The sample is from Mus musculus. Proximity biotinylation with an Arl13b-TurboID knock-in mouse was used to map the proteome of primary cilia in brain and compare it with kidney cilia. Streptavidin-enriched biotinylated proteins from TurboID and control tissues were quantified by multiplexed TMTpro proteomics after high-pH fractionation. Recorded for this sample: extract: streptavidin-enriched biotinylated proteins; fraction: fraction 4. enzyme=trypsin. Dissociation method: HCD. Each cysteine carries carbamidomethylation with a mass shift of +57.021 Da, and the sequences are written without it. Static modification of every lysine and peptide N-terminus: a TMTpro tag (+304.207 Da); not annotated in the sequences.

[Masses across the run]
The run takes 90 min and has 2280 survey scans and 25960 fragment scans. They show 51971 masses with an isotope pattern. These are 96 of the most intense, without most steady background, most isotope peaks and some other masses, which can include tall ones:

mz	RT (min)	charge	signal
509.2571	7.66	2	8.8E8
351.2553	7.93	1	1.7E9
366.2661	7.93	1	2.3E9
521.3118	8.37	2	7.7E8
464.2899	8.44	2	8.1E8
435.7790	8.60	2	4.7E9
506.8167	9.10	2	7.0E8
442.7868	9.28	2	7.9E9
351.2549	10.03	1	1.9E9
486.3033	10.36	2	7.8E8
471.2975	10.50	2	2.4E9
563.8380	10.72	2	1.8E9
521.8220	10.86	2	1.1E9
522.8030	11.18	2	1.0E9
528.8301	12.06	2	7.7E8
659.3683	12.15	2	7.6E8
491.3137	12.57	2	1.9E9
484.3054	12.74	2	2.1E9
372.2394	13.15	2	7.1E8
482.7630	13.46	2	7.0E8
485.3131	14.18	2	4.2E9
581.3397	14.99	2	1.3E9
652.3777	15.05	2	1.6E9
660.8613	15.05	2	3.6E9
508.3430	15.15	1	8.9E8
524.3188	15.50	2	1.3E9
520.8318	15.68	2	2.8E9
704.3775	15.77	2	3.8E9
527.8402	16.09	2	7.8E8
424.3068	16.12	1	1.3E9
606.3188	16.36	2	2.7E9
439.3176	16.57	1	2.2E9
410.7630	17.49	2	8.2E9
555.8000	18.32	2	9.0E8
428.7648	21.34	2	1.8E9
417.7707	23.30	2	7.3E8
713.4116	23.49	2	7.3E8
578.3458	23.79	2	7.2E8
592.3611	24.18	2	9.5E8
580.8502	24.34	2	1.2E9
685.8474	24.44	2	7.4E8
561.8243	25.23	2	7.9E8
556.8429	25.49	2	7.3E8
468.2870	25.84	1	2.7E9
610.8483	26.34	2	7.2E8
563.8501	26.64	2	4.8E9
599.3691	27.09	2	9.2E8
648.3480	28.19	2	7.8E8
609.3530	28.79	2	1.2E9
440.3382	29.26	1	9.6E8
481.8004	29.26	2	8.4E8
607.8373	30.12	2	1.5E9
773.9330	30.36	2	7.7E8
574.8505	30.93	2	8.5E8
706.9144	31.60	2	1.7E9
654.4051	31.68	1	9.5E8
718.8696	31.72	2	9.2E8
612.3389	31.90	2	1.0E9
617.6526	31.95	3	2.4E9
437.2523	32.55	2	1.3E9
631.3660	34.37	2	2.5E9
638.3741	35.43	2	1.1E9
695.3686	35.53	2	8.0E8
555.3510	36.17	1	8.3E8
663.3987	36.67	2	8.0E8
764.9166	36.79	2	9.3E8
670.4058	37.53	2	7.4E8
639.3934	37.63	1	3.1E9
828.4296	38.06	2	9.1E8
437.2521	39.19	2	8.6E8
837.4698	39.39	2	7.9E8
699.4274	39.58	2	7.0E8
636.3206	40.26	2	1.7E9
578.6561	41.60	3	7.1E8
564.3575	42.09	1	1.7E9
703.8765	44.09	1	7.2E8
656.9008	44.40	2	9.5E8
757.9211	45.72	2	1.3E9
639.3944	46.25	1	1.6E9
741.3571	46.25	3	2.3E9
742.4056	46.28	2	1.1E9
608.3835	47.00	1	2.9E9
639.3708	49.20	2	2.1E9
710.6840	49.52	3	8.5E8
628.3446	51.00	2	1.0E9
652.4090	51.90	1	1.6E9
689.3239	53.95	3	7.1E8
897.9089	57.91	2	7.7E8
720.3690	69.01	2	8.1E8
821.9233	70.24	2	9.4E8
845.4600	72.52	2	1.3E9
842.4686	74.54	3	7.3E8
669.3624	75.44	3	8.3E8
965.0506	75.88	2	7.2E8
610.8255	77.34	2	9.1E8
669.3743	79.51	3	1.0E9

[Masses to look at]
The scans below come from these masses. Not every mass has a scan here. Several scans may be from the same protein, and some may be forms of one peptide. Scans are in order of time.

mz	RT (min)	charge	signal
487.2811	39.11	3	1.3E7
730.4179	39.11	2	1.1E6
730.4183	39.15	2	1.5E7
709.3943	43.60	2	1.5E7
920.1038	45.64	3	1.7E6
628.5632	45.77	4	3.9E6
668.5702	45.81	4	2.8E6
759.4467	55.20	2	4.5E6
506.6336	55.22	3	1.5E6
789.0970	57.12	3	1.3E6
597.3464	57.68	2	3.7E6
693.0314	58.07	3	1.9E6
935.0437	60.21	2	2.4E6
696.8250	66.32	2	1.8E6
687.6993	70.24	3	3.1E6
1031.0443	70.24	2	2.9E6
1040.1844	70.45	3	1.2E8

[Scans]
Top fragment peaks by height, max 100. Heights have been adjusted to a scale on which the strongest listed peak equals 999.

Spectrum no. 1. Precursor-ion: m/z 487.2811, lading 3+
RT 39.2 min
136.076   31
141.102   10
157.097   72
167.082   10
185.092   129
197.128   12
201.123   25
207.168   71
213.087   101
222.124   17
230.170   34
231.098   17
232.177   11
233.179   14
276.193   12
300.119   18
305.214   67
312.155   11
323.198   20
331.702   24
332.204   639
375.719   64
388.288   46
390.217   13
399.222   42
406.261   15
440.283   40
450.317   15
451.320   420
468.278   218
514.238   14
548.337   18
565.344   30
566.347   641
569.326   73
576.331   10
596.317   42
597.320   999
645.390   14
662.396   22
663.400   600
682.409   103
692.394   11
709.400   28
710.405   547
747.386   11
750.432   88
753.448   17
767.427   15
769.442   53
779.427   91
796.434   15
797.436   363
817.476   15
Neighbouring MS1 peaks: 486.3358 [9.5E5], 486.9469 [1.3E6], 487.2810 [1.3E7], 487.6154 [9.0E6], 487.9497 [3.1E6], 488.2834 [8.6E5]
Leading candidate: YEISPDK, 0.99
Source protein: A-type potassium channel modulatory protein DPP6 (Dpp6, Q9Z218)
Peaks accounted for: 451.320 = y1 | 566.347 = y2 | 663.400 = y3 | 332.204 = y3²⁺ | 750.432 = y4 | 375.719 = y4²⁺ | 468.278 = b1 | 597.320 = b2 | 710.405 = b3 | 797.436 = b4 | 548.337 = y2-H2O | 645.390 = y3-H2O | 323.198 = y3-H2O²⁺ | 692.394 = b3-H2O | 779.427 = b4-H2O | 440.283 = a1 | 569.326 = a2 | 682.409 = a3 | 769.442 = a4 | 157.097 = internal SP-CO | 167.082 = internal SP-H2O | 185.092 = internal SP | 201.123 = internal IS | 213.087 = internal PD | 300.119 = internal SPD | 136.076 = imm Y | 305.214 = cleaved tag

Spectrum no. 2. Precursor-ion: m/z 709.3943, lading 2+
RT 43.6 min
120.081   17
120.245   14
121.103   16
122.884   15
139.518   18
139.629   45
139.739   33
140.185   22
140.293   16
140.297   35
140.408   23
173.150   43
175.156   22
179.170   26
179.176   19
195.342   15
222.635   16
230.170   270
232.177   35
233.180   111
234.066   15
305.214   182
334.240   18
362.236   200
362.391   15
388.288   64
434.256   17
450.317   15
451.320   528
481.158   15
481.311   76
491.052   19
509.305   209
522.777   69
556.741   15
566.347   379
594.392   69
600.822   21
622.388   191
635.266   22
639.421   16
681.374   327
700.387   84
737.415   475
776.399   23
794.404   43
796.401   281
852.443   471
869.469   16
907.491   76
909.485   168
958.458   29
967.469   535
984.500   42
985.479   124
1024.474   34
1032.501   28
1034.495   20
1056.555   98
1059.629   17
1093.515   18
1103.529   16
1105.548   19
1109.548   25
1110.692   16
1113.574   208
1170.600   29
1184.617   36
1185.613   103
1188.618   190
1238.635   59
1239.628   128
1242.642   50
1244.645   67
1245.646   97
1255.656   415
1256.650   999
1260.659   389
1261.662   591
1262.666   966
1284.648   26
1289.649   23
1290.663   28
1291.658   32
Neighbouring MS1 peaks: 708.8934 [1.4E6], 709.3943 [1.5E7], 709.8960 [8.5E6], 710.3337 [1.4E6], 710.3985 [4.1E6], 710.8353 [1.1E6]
Leading candidate: GFIDDDK, 0.99
Source protein: Ubiquitin carboxyl-terminal hydrolase 7 (Usp7, Q6A4J8)
Peaks accounted for: 451.320 = y1 | 566.347 = y2 | 681.374 = y3 | 796.401 = y4 | 909.485 = y5 | 1056.555 = y6 | 362.236 = b1 | 509.305 = b2 | 622.388 = b3 | 737.415 = b4 | 852.443 = b5 | 967.469 = b6 | 334.240 = a1 | 481.311 = a2 | 594.392 = a3 | 700.387 = parent-H2O²⁺ | 120.081 = imm F | 305.214 = cleaved tag

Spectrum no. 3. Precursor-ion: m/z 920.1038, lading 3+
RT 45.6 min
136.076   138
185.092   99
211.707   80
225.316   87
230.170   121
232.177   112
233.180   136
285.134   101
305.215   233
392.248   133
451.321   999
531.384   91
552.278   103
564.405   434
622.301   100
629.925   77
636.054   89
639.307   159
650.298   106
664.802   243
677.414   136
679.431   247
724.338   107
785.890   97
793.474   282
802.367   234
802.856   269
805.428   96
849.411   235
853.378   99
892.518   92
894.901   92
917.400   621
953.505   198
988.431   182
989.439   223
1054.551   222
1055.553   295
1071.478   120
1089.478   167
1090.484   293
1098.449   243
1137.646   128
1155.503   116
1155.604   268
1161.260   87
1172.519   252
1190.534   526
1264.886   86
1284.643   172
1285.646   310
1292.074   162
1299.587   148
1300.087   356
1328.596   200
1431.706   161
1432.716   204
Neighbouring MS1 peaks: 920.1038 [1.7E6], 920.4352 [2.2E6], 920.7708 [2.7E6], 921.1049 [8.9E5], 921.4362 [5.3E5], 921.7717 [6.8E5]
Leading candidate: SCSYDATTHFETTCNDIK, 0.99
Source protein: Rab GDP dissociation inhibitor alpha (Gdi1, P50396)
Peaks accounted for: 451.321 = y1 | 564.405 = y2 | 679.431 = y3 | 793.474 = y4 | 953.505 = y5 | 1054.551 = y6 | 1155.604 = y7 | 1284.643 = y8 | 1431.706 = y9 | 392.248 = b1 | 552.278 = b2 | 639.307 = b3 | 802.367 = b4 | 917.400 = b5 | 988.431 = b6 | 1089.478 = b7 | 1190.534 = b8 | 1071.478 = b7-H2O | 1172.519 = b8-H2O | 285.134 = internal HF | 136.076 = imm Y | 305.215 = cleaved tag | 989.439 = b6 M+1 | 1432.716 = y9 M+1

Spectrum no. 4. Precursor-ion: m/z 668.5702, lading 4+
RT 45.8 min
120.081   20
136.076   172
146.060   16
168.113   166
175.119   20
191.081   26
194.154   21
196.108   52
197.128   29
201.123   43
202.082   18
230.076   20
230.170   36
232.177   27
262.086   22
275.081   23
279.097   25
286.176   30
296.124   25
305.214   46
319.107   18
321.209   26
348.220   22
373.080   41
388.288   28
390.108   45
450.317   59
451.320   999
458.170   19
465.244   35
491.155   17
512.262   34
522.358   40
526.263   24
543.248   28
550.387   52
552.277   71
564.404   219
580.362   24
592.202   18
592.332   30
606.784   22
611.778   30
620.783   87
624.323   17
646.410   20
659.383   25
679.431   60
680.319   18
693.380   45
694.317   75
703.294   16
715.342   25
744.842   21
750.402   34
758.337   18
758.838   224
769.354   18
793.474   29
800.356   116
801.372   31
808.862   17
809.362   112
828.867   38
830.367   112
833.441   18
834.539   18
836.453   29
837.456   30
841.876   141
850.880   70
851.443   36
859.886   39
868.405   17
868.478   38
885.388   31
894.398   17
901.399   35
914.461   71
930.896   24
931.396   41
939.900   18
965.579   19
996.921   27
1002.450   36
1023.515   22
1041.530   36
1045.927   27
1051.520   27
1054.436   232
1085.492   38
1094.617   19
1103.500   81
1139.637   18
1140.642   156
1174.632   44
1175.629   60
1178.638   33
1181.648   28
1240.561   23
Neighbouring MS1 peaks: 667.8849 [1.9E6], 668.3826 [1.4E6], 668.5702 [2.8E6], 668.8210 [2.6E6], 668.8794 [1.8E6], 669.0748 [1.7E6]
Against scan 3, the neutral mass is about 87.04 Da lighter. The peaks in common include scan 3's y1, y2, y3 and y4. Moved by the same mass: that scan's b2 to 465.244 (b1 here), b3 to 552.277 (b2 here), b4 to 715.342 (b3 here), b5 to 830.367 (b4 here), b6 to 901.399 (b5 here).
Leading candidate: CSYDATTHFETTCNDIK, 0.99
Source protein: Rab GDP dissociation inhibitor alpha (Gdi1, P50396)
Peaks accounted for: 451.320 = y1 | 564.404 = y2 | 679.431 = y3 | 793.474 = y4 | 465.244 = b1 | 552.277 = b2 | 715.342 = b3 | 830.367 = b4 | 901.399 = b5 | 1002.450 = b6 | 1103.500 = b7 | 1240.561 = b8 | 620.783 = b8²⁺ | 694.317 = b9²⁺ | 758.838 = b10²⁺ | 809.362 = b11²⁺ | 859.886 = b12²⁺ | 939.900 = b13²⁺ | 996.921 = b14²⁺ | 1054.436 = b15²⁺ | 1085.492 = b7-H2O | 611.778 = b8-H2O²⁺ | 800.356 = b11-H2O²⁺ | 850.880 = b12-H2O²⁺ | 930.896 = b13-H2O²⁺ | 1045.927 = b15-NH3²⁺ | 202.082 = internal ND-CO | 230.076 = internal ND | 262.086 = internal TC | 275.081 = internal CN | 279.097 = internal YD | 390.108 = internal CND | 491.155 = internal TCND | 120.081 = imm F | 136.076 = imm Y | 305.214 = cleaved tag | 931.396 = b13-H2O²⁺ M+1

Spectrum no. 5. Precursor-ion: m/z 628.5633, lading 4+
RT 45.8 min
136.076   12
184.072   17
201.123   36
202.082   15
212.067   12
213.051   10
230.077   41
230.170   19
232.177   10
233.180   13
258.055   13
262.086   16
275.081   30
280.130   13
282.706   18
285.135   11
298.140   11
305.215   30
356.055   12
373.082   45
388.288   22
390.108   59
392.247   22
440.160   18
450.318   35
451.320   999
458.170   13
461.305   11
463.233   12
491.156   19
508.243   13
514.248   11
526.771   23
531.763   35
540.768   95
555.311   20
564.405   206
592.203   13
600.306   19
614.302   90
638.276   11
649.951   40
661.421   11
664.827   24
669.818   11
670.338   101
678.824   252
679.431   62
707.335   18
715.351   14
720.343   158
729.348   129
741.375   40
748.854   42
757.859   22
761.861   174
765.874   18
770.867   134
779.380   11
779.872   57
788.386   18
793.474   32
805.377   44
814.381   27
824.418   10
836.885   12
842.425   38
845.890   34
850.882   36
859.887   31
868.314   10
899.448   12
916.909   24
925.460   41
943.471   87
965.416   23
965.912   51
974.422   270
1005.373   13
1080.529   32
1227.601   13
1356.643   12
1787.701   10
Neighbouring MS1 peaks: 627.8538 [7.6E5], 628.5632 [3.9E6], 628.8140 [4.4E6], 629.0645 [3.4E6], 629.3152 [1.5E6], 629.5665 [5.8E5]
Relative to scan 4, this peptide measures about 160.03 Da lighter. Recurring here: scan 4's y1, y2, y3 and y4. Shifted by that mass: scan 4's b2 to 392.247 (b1 here), b3 to 555.311 (b2 here), b4 to 670.338 (b3 here), b5 to 741.375 (b4 here), b6 to 842.425 (b5 here).
Leading candidate: SYDATTHFETTCNDIK, 0.99
Source protein: Rab GDP dissociation inhibitor alpha (Gdi1, P50396)
Peaks accounted for: 451.320 = y1 | 564.405 = y2 | 282.706 = y2²⁺ | 679.431 = y3 | 793.474 = y4 | 707.335 = y15³⁺ | 392.247 = b1 | 555.311 = b2 | 670.338 = b3 | 741.375 = b4 | 842.425 = b5 | 943.471 = b6 | 1080.529 = b7 | 540.768 = b7²⁺ | 1227.601 = b8 | 614.302 = b8²⁺ | 1356.643 = b9 | 678.824 = b9²⁺ | 729.348 = b10²⁺ | 779.872 = b11²⁺ | 859.887 = b12²⁺ | 916.909 = b13²⁺ | 974.422 = b14²⁺ | 661.421 = y3-H2O | 824.418 = b5-H2O | 925.460 = b6-H2O | 531.763 = b7-H2O²⁺ | 669.818 = b9-H2O²⁺ | 720.343 = b10-H2O²⁺ | 770.867 = b11-H2O²⁺ | 850.882 = b12-H2O²⁺ | 965.416 = b14-H2O²⁺ | 965.912 = b14-NH3²⁺ | 202.082 = internal ND-CO | 230.077 = internal ND | 262.086 = internal TC | 275.081 = internal CN | 285.135 = internal HF | 390.108 = internal CND | 491.156 = internal TCND | 136.076 = imm Y | 305.215 = cleaved tag

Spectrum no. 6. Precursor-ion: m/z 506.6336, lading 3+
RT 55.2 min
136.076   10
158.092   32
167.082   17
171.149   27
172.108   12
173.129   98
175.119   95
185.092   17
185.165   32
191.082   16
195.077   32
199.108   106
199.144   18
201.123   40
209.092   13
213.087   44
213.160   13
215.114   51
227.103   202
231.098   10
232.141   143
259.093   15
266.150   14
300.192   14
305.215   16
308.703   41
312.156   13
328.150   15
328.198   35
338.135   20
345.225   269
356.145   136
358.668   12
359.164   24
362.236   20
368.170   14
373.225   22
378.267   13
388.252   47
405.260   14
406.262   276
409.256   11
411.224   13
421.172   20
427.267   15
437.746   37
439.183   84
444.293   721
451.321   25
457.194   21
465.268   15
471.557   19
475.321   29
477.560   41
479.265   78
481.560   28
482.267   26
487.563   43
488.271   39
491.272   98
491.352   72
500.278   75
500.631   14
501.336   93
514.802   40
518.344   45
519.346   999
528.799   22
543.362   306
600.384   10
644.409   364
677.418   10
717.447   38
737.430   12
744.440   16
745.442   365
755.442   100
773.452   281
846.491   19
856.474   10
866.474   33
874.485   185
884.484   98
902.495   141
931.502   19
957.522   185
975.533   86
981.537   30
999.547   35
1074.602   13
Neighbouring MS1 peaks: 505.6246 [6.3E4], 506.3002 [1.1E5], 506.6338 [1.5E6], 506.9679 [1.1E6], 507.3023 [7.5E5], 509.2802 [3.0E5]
Leading candidate: TLPEETVVIGR, 0.99
Source protein: F-box only protein 6 (Fbxo6, Q9QZN4)
Peaks accounted for: 175.119 = y1 | 232.141 = y2 | 345.225 = y3 | 444.293 = y4 | 543.362 = y5 | 644.409 = y6 | 773.452 = y7 | 902.495 = y8 | 999.547 = y9 | 500.278 = y9²⁺ | 406.262 = b1 | 519.346 = b2 | 745.442 = b4 | 874.485 = b5 | 975.533 = b6 | 1074.602 = b7 | 158.092 = y1-NH3 | 215.114 = y2-NH3 | 328.198 = y3-NH3 | 427.267 = y4-NH3 | 755.442 = y7-H2O | 884.484 = y8-H2O | 981.537 = y9-H2O | 491.272 = y9-H2O²⁺ | 501.336 = b2-H2O | 856.474 = b5-H2O | 957.522 = b6-H2O | 378.267 = a1 | 491.352 = a2 | 717.447 = a4 | 846.491 = a5 | 500.631 = parent-H2O³⁺ | 171.149 = internal VV-CO | 173.129 = internal TV-CO | 185.165 = internal VI-CO | 199.108 = internal PE-CO | 199.144 = internal VV | 201.123 = internal TV | 209.092 = internal PE-H2O | 213.087 = internal ET-H2O | 213.160 = internal VI | 227.103 = internal PE | 231.098 = internal ET | 259.093 = internal EE | 300.192 = internal TVV | 338.135 = internal PEE-H2O | 356.145 = internal PEE | 457.194 = internal PEET | 305.215 = cleaved tag

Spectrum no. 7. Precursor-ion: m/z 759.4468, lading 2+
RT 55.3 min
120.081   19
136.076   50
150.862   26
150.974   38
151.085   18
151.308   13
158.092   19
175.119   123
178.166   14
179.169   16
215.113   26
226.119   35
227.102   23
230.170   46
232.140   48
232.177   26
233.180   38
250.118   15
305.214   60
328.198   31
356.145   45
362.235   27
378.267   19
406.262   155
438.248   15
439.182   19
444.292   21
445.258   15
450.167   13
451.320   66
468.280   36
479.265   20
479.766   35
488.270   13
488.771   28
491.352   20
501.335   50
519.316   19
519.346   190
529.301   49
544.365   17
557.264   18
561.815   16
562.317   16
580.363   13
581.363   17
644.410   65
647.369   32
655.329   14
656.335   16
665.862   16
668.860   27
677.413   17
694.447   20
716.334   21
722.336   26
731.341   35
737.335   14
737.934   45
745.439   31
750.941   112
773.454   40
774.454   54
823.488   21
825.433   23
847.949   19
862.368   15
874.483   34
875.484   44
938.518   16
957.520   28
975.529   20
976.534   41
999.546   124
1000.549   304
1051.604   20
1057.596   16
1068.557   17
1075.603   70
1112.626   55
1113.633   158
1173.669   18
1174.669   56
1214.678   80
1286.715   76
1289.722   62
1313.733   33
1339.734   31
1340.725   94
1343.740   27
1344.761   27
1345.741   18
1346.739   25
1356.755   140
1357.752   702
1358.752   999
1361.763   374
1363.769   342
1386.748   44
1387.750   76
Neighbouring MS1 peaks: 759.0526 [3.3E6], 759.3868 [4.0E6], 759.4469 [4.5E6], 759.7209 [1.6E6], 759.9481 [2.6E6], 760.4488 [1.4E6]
Same neutral mass as scan 6, in a different charge state and at about the same time. Recurring here: scan 6's b5, b6, y1, y2, y4, y6, y7 and y9.
Leading candidate: TLPEETVVIGR, 0.99
Source protein: F-box only protein 6 (Fbxo6, Q9QZN4)
Peaks accounted for: 175.119 = y1 | 232.140 = y2 | 444.292 = y4 | 644.410 = y6 | 773.454 = y7 | 999.546 = y9 | 1112.626 = y10 | 406.262 = b1 | 519.346 = b2 | 745.439 = b4 | 874.483 = b5 | 975.529 = b6 | 1173.669 = b8 | 158.092 = y1-NH3 | 215.113 = y2-NH3 | 328.198 = y3-NH3 | 501.335 = b2-H2O | 957.520 = b6-H2O | 378.267 = a1 | 491.352 = a2 | 305.214 = cleaved tag

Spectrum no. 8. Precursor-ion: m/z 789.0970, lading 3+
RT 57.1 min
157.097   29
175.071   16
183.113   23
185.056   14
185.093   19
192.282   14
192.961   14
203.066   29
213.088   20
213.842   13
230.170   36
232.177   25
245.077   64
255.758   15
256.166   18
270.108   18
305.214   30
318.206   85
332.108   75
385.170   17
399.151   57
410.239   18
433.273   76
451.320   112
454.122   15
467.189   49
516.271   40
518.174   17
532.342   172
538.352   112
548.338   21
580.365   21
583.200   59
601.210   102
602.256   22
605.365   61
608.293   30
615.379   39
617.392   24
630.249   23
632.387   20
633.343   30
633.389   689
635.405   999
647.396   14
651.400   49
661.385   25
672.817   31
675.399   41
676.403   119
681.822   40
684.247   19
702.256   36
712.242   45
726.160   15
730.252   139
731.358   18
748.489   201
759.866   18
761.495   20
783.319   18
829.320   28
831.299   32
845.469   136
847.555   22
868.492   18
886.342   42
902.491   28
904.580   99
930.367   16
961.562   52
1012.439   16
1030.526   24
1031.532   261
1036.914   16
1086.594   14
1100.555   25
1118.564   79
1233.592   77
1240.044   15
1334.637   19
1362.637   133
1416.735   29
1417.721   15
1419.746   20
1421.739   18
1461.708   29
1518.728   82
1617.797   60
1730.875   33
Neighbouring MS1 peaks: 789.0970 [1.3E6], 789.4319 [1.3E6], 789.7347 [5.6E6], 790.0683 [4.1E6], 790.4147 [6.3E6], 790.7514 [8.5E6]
Leading candidate: QVTPDGESDEVGVIPSK, 0.99
Source protein: Disks large homolog 1 (Dlg1, Q811D0)
Peaks accounted for: 451.320 = y1 | 538.352 = y2 | 635.405 = y3 | 318.206 = y3²⁺ | 748.489 = y4 | 847.555 = y5 | 904.580 = y6 | 433.273 = b1 | 532.342 = b2 | 633.389 = b3 | 845.469 = b5 | 902.491 = b6 | 1031.532 = b7 | 1118.564 = b8 | 1233.592 = b9 | 1362.637 = b10 | 1461.708 = b11 | 1518.728 = b12 | 1617.797 = b13 | 1730.875 = b14 | 617.392 = y3-H2O | 615.379 = b3-H2O | 1100.555 = b8-H2O | 1334.637 = a10 | 157.097 = internal VG | 175.071 = internal SD-CO | 185.056 = internal SD-H2O | 185.093 = internal PS | 203.066 = internal SD | 213.088 = internal PD | 245.077 = internal DE | 256.166 = internal VGV | 270.108 = internal PDG | 332.108 = internal ESD | 399.151 = internal PDGE | 601.210 = internal PDGESD | 305.214 = cleaved tag

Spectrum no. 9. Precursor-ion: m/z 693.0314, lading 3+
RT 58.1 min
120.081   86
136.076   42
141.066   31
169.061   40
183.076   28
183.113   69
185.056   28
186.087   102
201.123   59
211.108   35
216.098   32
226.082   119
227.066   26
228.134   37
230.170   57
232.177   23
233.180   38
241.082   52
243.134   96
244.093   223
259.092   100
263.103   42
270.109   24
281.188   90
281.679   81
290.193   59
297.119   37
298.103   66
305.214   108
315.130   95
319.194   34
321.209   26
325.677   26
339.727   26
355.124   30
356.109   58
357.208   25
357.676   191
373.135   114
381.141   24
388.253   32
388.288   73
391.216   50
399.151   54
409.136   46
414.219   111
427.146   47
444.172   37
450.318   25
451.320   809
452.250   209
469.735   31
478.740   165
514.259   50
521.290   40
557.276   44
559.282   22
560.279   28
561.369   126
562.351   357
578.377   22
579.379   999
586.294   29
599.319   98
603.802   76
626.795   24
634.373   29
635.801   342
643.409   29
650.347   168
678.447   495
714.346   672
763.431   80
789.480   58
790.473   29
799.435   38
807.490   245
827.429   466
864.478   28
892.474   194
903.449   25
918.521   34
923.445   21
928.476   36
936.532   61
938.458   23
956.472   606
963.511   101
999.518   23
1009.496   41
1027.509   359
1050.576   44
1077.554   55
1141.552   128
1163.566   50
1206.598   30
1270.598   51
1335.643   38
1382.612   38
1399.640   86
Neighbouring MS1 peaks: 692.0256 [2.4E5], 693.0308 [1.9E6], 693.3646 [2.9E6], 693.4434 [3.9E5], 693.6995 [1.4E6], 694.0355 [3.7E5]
Leading candidate: M(ox)FDLEANEEVQK, 0.99
Source protein: A-type potassium channel modulatory protein DPP6 (Dpp6, Q9Z218)
Peaks accounted for: 451.320 = y1 | 579.379 = y2 | 290.193 = y2²⁺ | 678.447 = y3 | 339.727 = y3²⁺ | 807.490 = y4 | 936.532 = y5 | 1050.576 = y6 | 452.250 = b1 | 599.319 = b2 | 714.346 = b3 | 827.429 = b4 | 956.472 = b5 | 1027.509 = b6 | 1141.552 = b7 | 1270.598 = b8 | 1399.640 = b9 | 561.369 = y2-H2O | 562.351 = y2-NH3 | 281.679 = y2-NH3²⁺ | 789.480 = y4-H2O | 918.521 = y5-H2O | 650.347 = b3-CH4SO | 763.431 = b4-CH4SO | 892.474 = b5-CH4SO | 938.458 = b5-H2O | 963.511 = b6-CH4SO | 1009.496 = b6-H2O | 1077.554 = b7-CH4SO | 1206.598 = b8-CH4SO | 1335.643 = b9-CH4SO | 1382.612 = b9-NH3 | 799.435 = a4 | 928.476 = a5 | 999.518 = a6 | 186.087 = internal AN | 216.098 = internal NE-CO | 226.082 = internal NE-H2O | 228.134 = internal VQ | 241.082 = internal EE-H2O | 243.134 = internal LE | 244.093 = internal NE | 259.092 = internal EE | 263.103 = internal FD | 297.119 = internal EAN-H2O | 315.130 = internal EAN | 355.124 = internal NEE-H2O | 373.135 = internal NEE | 444.172 = internal EANE | 120.081 = imm F | 305.214 = cleaved tag

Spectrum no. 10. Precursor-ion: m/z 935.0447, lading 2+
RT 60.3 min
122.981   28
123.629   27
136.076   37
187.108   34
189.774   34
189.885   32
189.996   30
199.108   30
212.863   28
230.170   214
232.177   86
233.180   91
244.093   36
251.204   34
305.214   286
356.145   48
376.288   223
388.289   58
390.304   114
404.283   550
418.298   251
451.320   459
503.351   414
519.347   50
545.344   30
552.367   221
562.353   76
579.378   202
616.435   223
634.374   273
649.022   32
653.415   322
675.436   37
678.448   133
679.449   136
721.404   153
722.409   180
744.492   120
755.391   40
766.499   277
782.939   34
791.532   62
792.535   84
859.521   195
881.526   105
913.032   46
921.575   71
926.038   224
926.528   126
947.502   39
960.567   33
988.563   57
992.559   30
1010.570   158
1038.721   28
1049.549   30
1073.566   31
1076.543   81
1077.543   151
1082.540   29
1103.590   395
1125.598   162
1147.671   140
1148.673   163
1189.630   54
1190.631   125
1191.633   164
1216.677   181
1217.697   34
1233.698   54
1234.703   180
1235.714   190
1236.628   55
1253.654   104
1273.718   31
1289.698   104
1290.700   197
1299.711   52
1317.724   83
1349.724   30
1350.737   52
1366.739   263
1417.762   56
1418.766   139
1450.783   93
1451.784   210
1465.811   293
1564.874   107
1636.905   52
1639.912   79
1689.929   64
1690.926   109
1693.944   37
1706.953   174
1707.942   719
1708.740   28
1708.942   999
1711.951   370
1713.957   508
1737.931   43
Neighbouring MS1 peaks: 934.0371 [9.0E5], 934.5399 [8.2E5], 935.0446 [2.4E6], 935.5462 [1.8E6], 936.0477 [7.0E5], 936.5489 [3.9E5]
Leading candidate: VVLQDEDITTK, 0.99
Source protein: Plexin-A2 (Plxna2, P70207)
Peaks accounted for: 451.320 = y1 | 552.367 = y2 | 653.415 = y3 | 766.499 = y4 | 881.526 = y5 | 1010.570 = y6 | 1125.598 = y7 | 1253.654 = y8 | 1366.739 = y9 | 1465.811 = y10 | 404.283 = b1 | 503.351 = b2 | 616.435 = b3 | 744.492 = b4 | 859.521 = b5 | 988.563 = b6 | 1103.590 = b7 | 1216.677 = b8 | 1317.724 = b9 | 1418.766 = b10 | 992.559 = y6-H2O | 1236.628 = y8-NH3 | 1349.724 = y9-NH3 | 1299.711 = b9-H2O | 376.288 = a1 | 960.567 = a6 | 926.038 = parent-H2O²⁺ | 926.528 = parent-NH3²⁺ | 305.214 = cleaved tag

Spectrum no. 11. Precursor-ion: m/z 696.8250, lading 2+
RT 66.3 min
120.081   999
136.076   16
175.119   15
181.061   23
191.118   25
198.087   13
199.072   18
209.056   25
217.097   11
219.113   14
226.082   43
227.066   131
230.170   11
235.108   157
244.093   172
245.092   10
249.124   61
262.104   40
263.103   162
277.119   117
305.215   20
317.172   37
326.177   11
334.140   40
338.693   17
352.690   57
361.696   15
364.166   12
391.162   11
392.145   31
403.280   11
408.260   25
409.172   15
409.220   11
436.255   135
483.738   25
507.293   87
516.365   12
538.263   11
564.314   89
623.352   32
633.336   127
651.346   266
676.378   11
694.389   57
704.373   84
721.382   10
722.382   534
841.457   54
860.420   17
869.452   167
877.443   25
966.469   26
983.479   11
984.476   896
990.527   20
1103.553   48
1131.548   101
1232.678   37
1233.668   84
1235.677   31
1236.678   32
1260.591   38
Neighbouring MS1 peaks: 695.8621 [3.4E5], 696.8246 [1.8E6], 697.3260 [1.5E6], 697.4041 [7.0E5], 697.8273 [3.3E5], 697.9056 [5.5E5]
Leading candidate: MAGSAFDFEN, 0.99
Source protein: Rab GDP dissociation inhibitor alpha (Gdi1, P50396)
Peaks accounted for: 262.104 = y2 | 409.172 = y3 | 436.255 = b1 | 507.293 = b2 | 564.314 = b3 | 651.346 = b4 | 722.382 = b5 | 869.452 = b6 | 984.476 = b7 | 1131.548 = b8 | 1260.591 = b9 | 244.093 = y2-H2O | 391.162 = y3-H2O | 392.145 = y3-NH3 | 633.336 = b4-H2O | 704.373 = b5-H2O | 966.469 = b7-H2O | 408.260 = a1 | 623.352 = a4 | 694.389 = a5 | 841.457 = a6 | 1103.553 = a8 | 191.118 = internal AF-CO | 219.113 = internal AF | 235.108 = internal FD-CO | 249.124 = internal FE-CO | 263.103 = internal FD | 277.119 = internal FE | 334.140 = internal AFD | 120.081 = imm F | 305.215 = cleaved tag

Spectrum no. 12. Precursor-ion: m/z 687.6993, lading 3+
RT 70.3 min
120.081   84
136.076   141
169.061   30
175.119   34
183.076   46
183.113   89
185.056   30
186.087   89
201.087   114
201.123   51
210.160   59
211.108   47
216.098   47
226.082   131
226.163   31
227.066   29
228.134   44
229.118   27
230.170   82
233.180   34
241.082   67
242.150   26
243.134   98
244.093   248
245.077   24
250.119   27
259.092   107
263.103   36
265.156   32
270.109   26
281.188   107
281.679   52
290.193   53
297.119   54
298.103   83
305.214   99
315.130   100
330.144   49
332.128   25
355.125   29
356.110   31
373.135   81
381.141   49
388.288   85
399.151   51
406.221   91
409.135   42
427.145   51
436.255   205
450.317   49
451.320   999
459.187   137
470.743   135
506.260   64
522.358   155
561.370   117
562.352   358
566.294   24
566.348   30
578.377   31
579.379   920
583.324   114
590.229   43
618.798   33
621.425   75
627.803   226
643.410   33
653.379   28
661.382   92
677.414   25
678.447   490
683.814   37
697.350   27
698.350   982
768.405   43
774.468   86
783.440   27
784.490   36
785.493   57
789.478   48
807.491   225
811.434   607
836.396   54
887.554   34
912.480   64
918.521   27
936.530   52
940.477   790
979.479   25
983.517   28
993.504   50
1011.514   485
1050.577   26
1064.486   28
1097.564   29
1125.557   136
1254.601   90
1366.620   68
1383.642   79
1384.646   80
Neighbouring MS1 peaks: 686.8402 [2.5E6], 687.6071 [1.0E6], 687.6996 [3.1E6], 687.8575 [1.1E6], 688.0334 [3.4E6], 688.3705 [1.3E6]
Compared with scan 9, this peptide measures about 16.00 Da lighter. Shared peaks include that scan's y1, y2, y2²⁺, y3, y4, y5 and y6. Shifted by that mass: that scan's b1 to 436.255, b2 to 583.324, b3 to 698.350, b4 to 811.434, b5 to 940.477.
Leading candidate: MFDLEANEEVQK, 0.99
Source protein: A-type potassium channel modulatory protein DPP6 (Dpp6, Q9Z218)
Peaks accounted for: 451.320 = y1 | 226.163 = y1²⁺ | 579.379 = y2 | 290.193 = y2²⁺ | 678.447 = y3 | 807.491 = y4 | 936.530 = y5 | 1050.577 = y6 | 436.255 = b1 | 583.324 = b2 | 698.350 = b3 | 811.434 = b4 | 940.477 = b5 | 1011.514 = b6 | 1125.557 = b7 | 1254.601 = b8 | 1383.642 = b9 | 561.370 = y2-H2O | 562.352 = y2-NH3 | 281.679 = y2-NH3²⁺ | 789.478 = y4-H2O | 918.521 = y5-H2O | 993.504 = b6-H2O | 1366.620 = b9-NH3 | 783.440 = a4 | 912.480 = a5 | 983.517 = a6 | 1097.564 = a7 | 183.076 = internal EA-H2O | 186.087 = internal AN | 201.087 = internal EA | 201.123 = internal DL-CO | 216.098 = internal NE-CO | 226.082 = internal NE-H2O | 228.134 = internal VQ | 229.118 = internal DL | 241.082 = internal EE-H2O | 243.134 = internal LE | 244.093 = internal NE | 259.092 = internal EE | 263.103 = internal FD | 297.119 = internal EAN-H2O | 315.130 = internal EAN | 355.125 = internal NEE-H2O | 373.135 = internal NEE | 120.081 = imm F | 305.214 = cleaved tag | 1384.646 = b9 M+1

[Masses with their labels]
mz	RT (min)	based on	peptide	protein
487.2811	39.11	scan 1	YEISPDK	Dpp6
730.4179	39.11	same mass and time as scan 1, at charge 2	YEISPDK	Dpp6
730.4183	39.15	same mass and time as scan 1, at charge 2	YEISPDK	Dpp6
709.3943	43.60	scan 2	GFIDDDK	Usp7
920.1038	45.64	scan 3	SCSYDATTHFETTCNDIK	Gdi1
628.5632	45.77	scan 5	SYDATTHFETTCNDIK	Gdi1
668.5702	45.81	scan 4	CSYDATTHFETTCNDIK	Gdi1
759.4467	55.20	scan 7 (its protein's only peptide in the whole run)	TLPEETVVIGR	Fbxo6 (rests on one peptide)
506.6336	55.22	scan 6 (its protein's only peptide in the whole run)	TLPEETVVIGR	Fbxo6 (rests on one peptide)
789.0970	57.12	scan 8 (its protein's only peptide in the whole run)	QVTPDGESDEVGVIPSK	Dlg1 (rests on one peptide)
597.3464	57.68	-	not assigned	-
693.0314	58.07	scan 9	M(ox)FDLEANEEVQK	Dpp6
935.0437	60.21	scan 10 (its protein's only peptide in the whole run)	VVLQDEDITTK	Plxna2 (rests on one peptide)
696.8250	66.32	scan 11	MAGSAFDFEN	Gdi1
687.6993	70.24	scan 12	MFDLEANEEVQK	Dpp6
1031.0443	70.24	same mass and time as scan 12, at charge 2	MFDLEANEEVQK	Dpp6
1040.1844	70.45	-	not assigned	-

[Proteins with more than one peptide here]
- Scans 1, 9 and 12: 2 peptides of A-type potassium channel modulatory protein DPP6 (Dpp6, Q9Z218). These scans cover residues 131-137 and 512-523 of its 804 residues.
- Scans 3, 4, 5 and 11: 4 peptides of Rab GDP dissociation inhibitor alpha (Gdi1, P50396). These scans cover residues 401-418 and 424-433 of its 447 residues.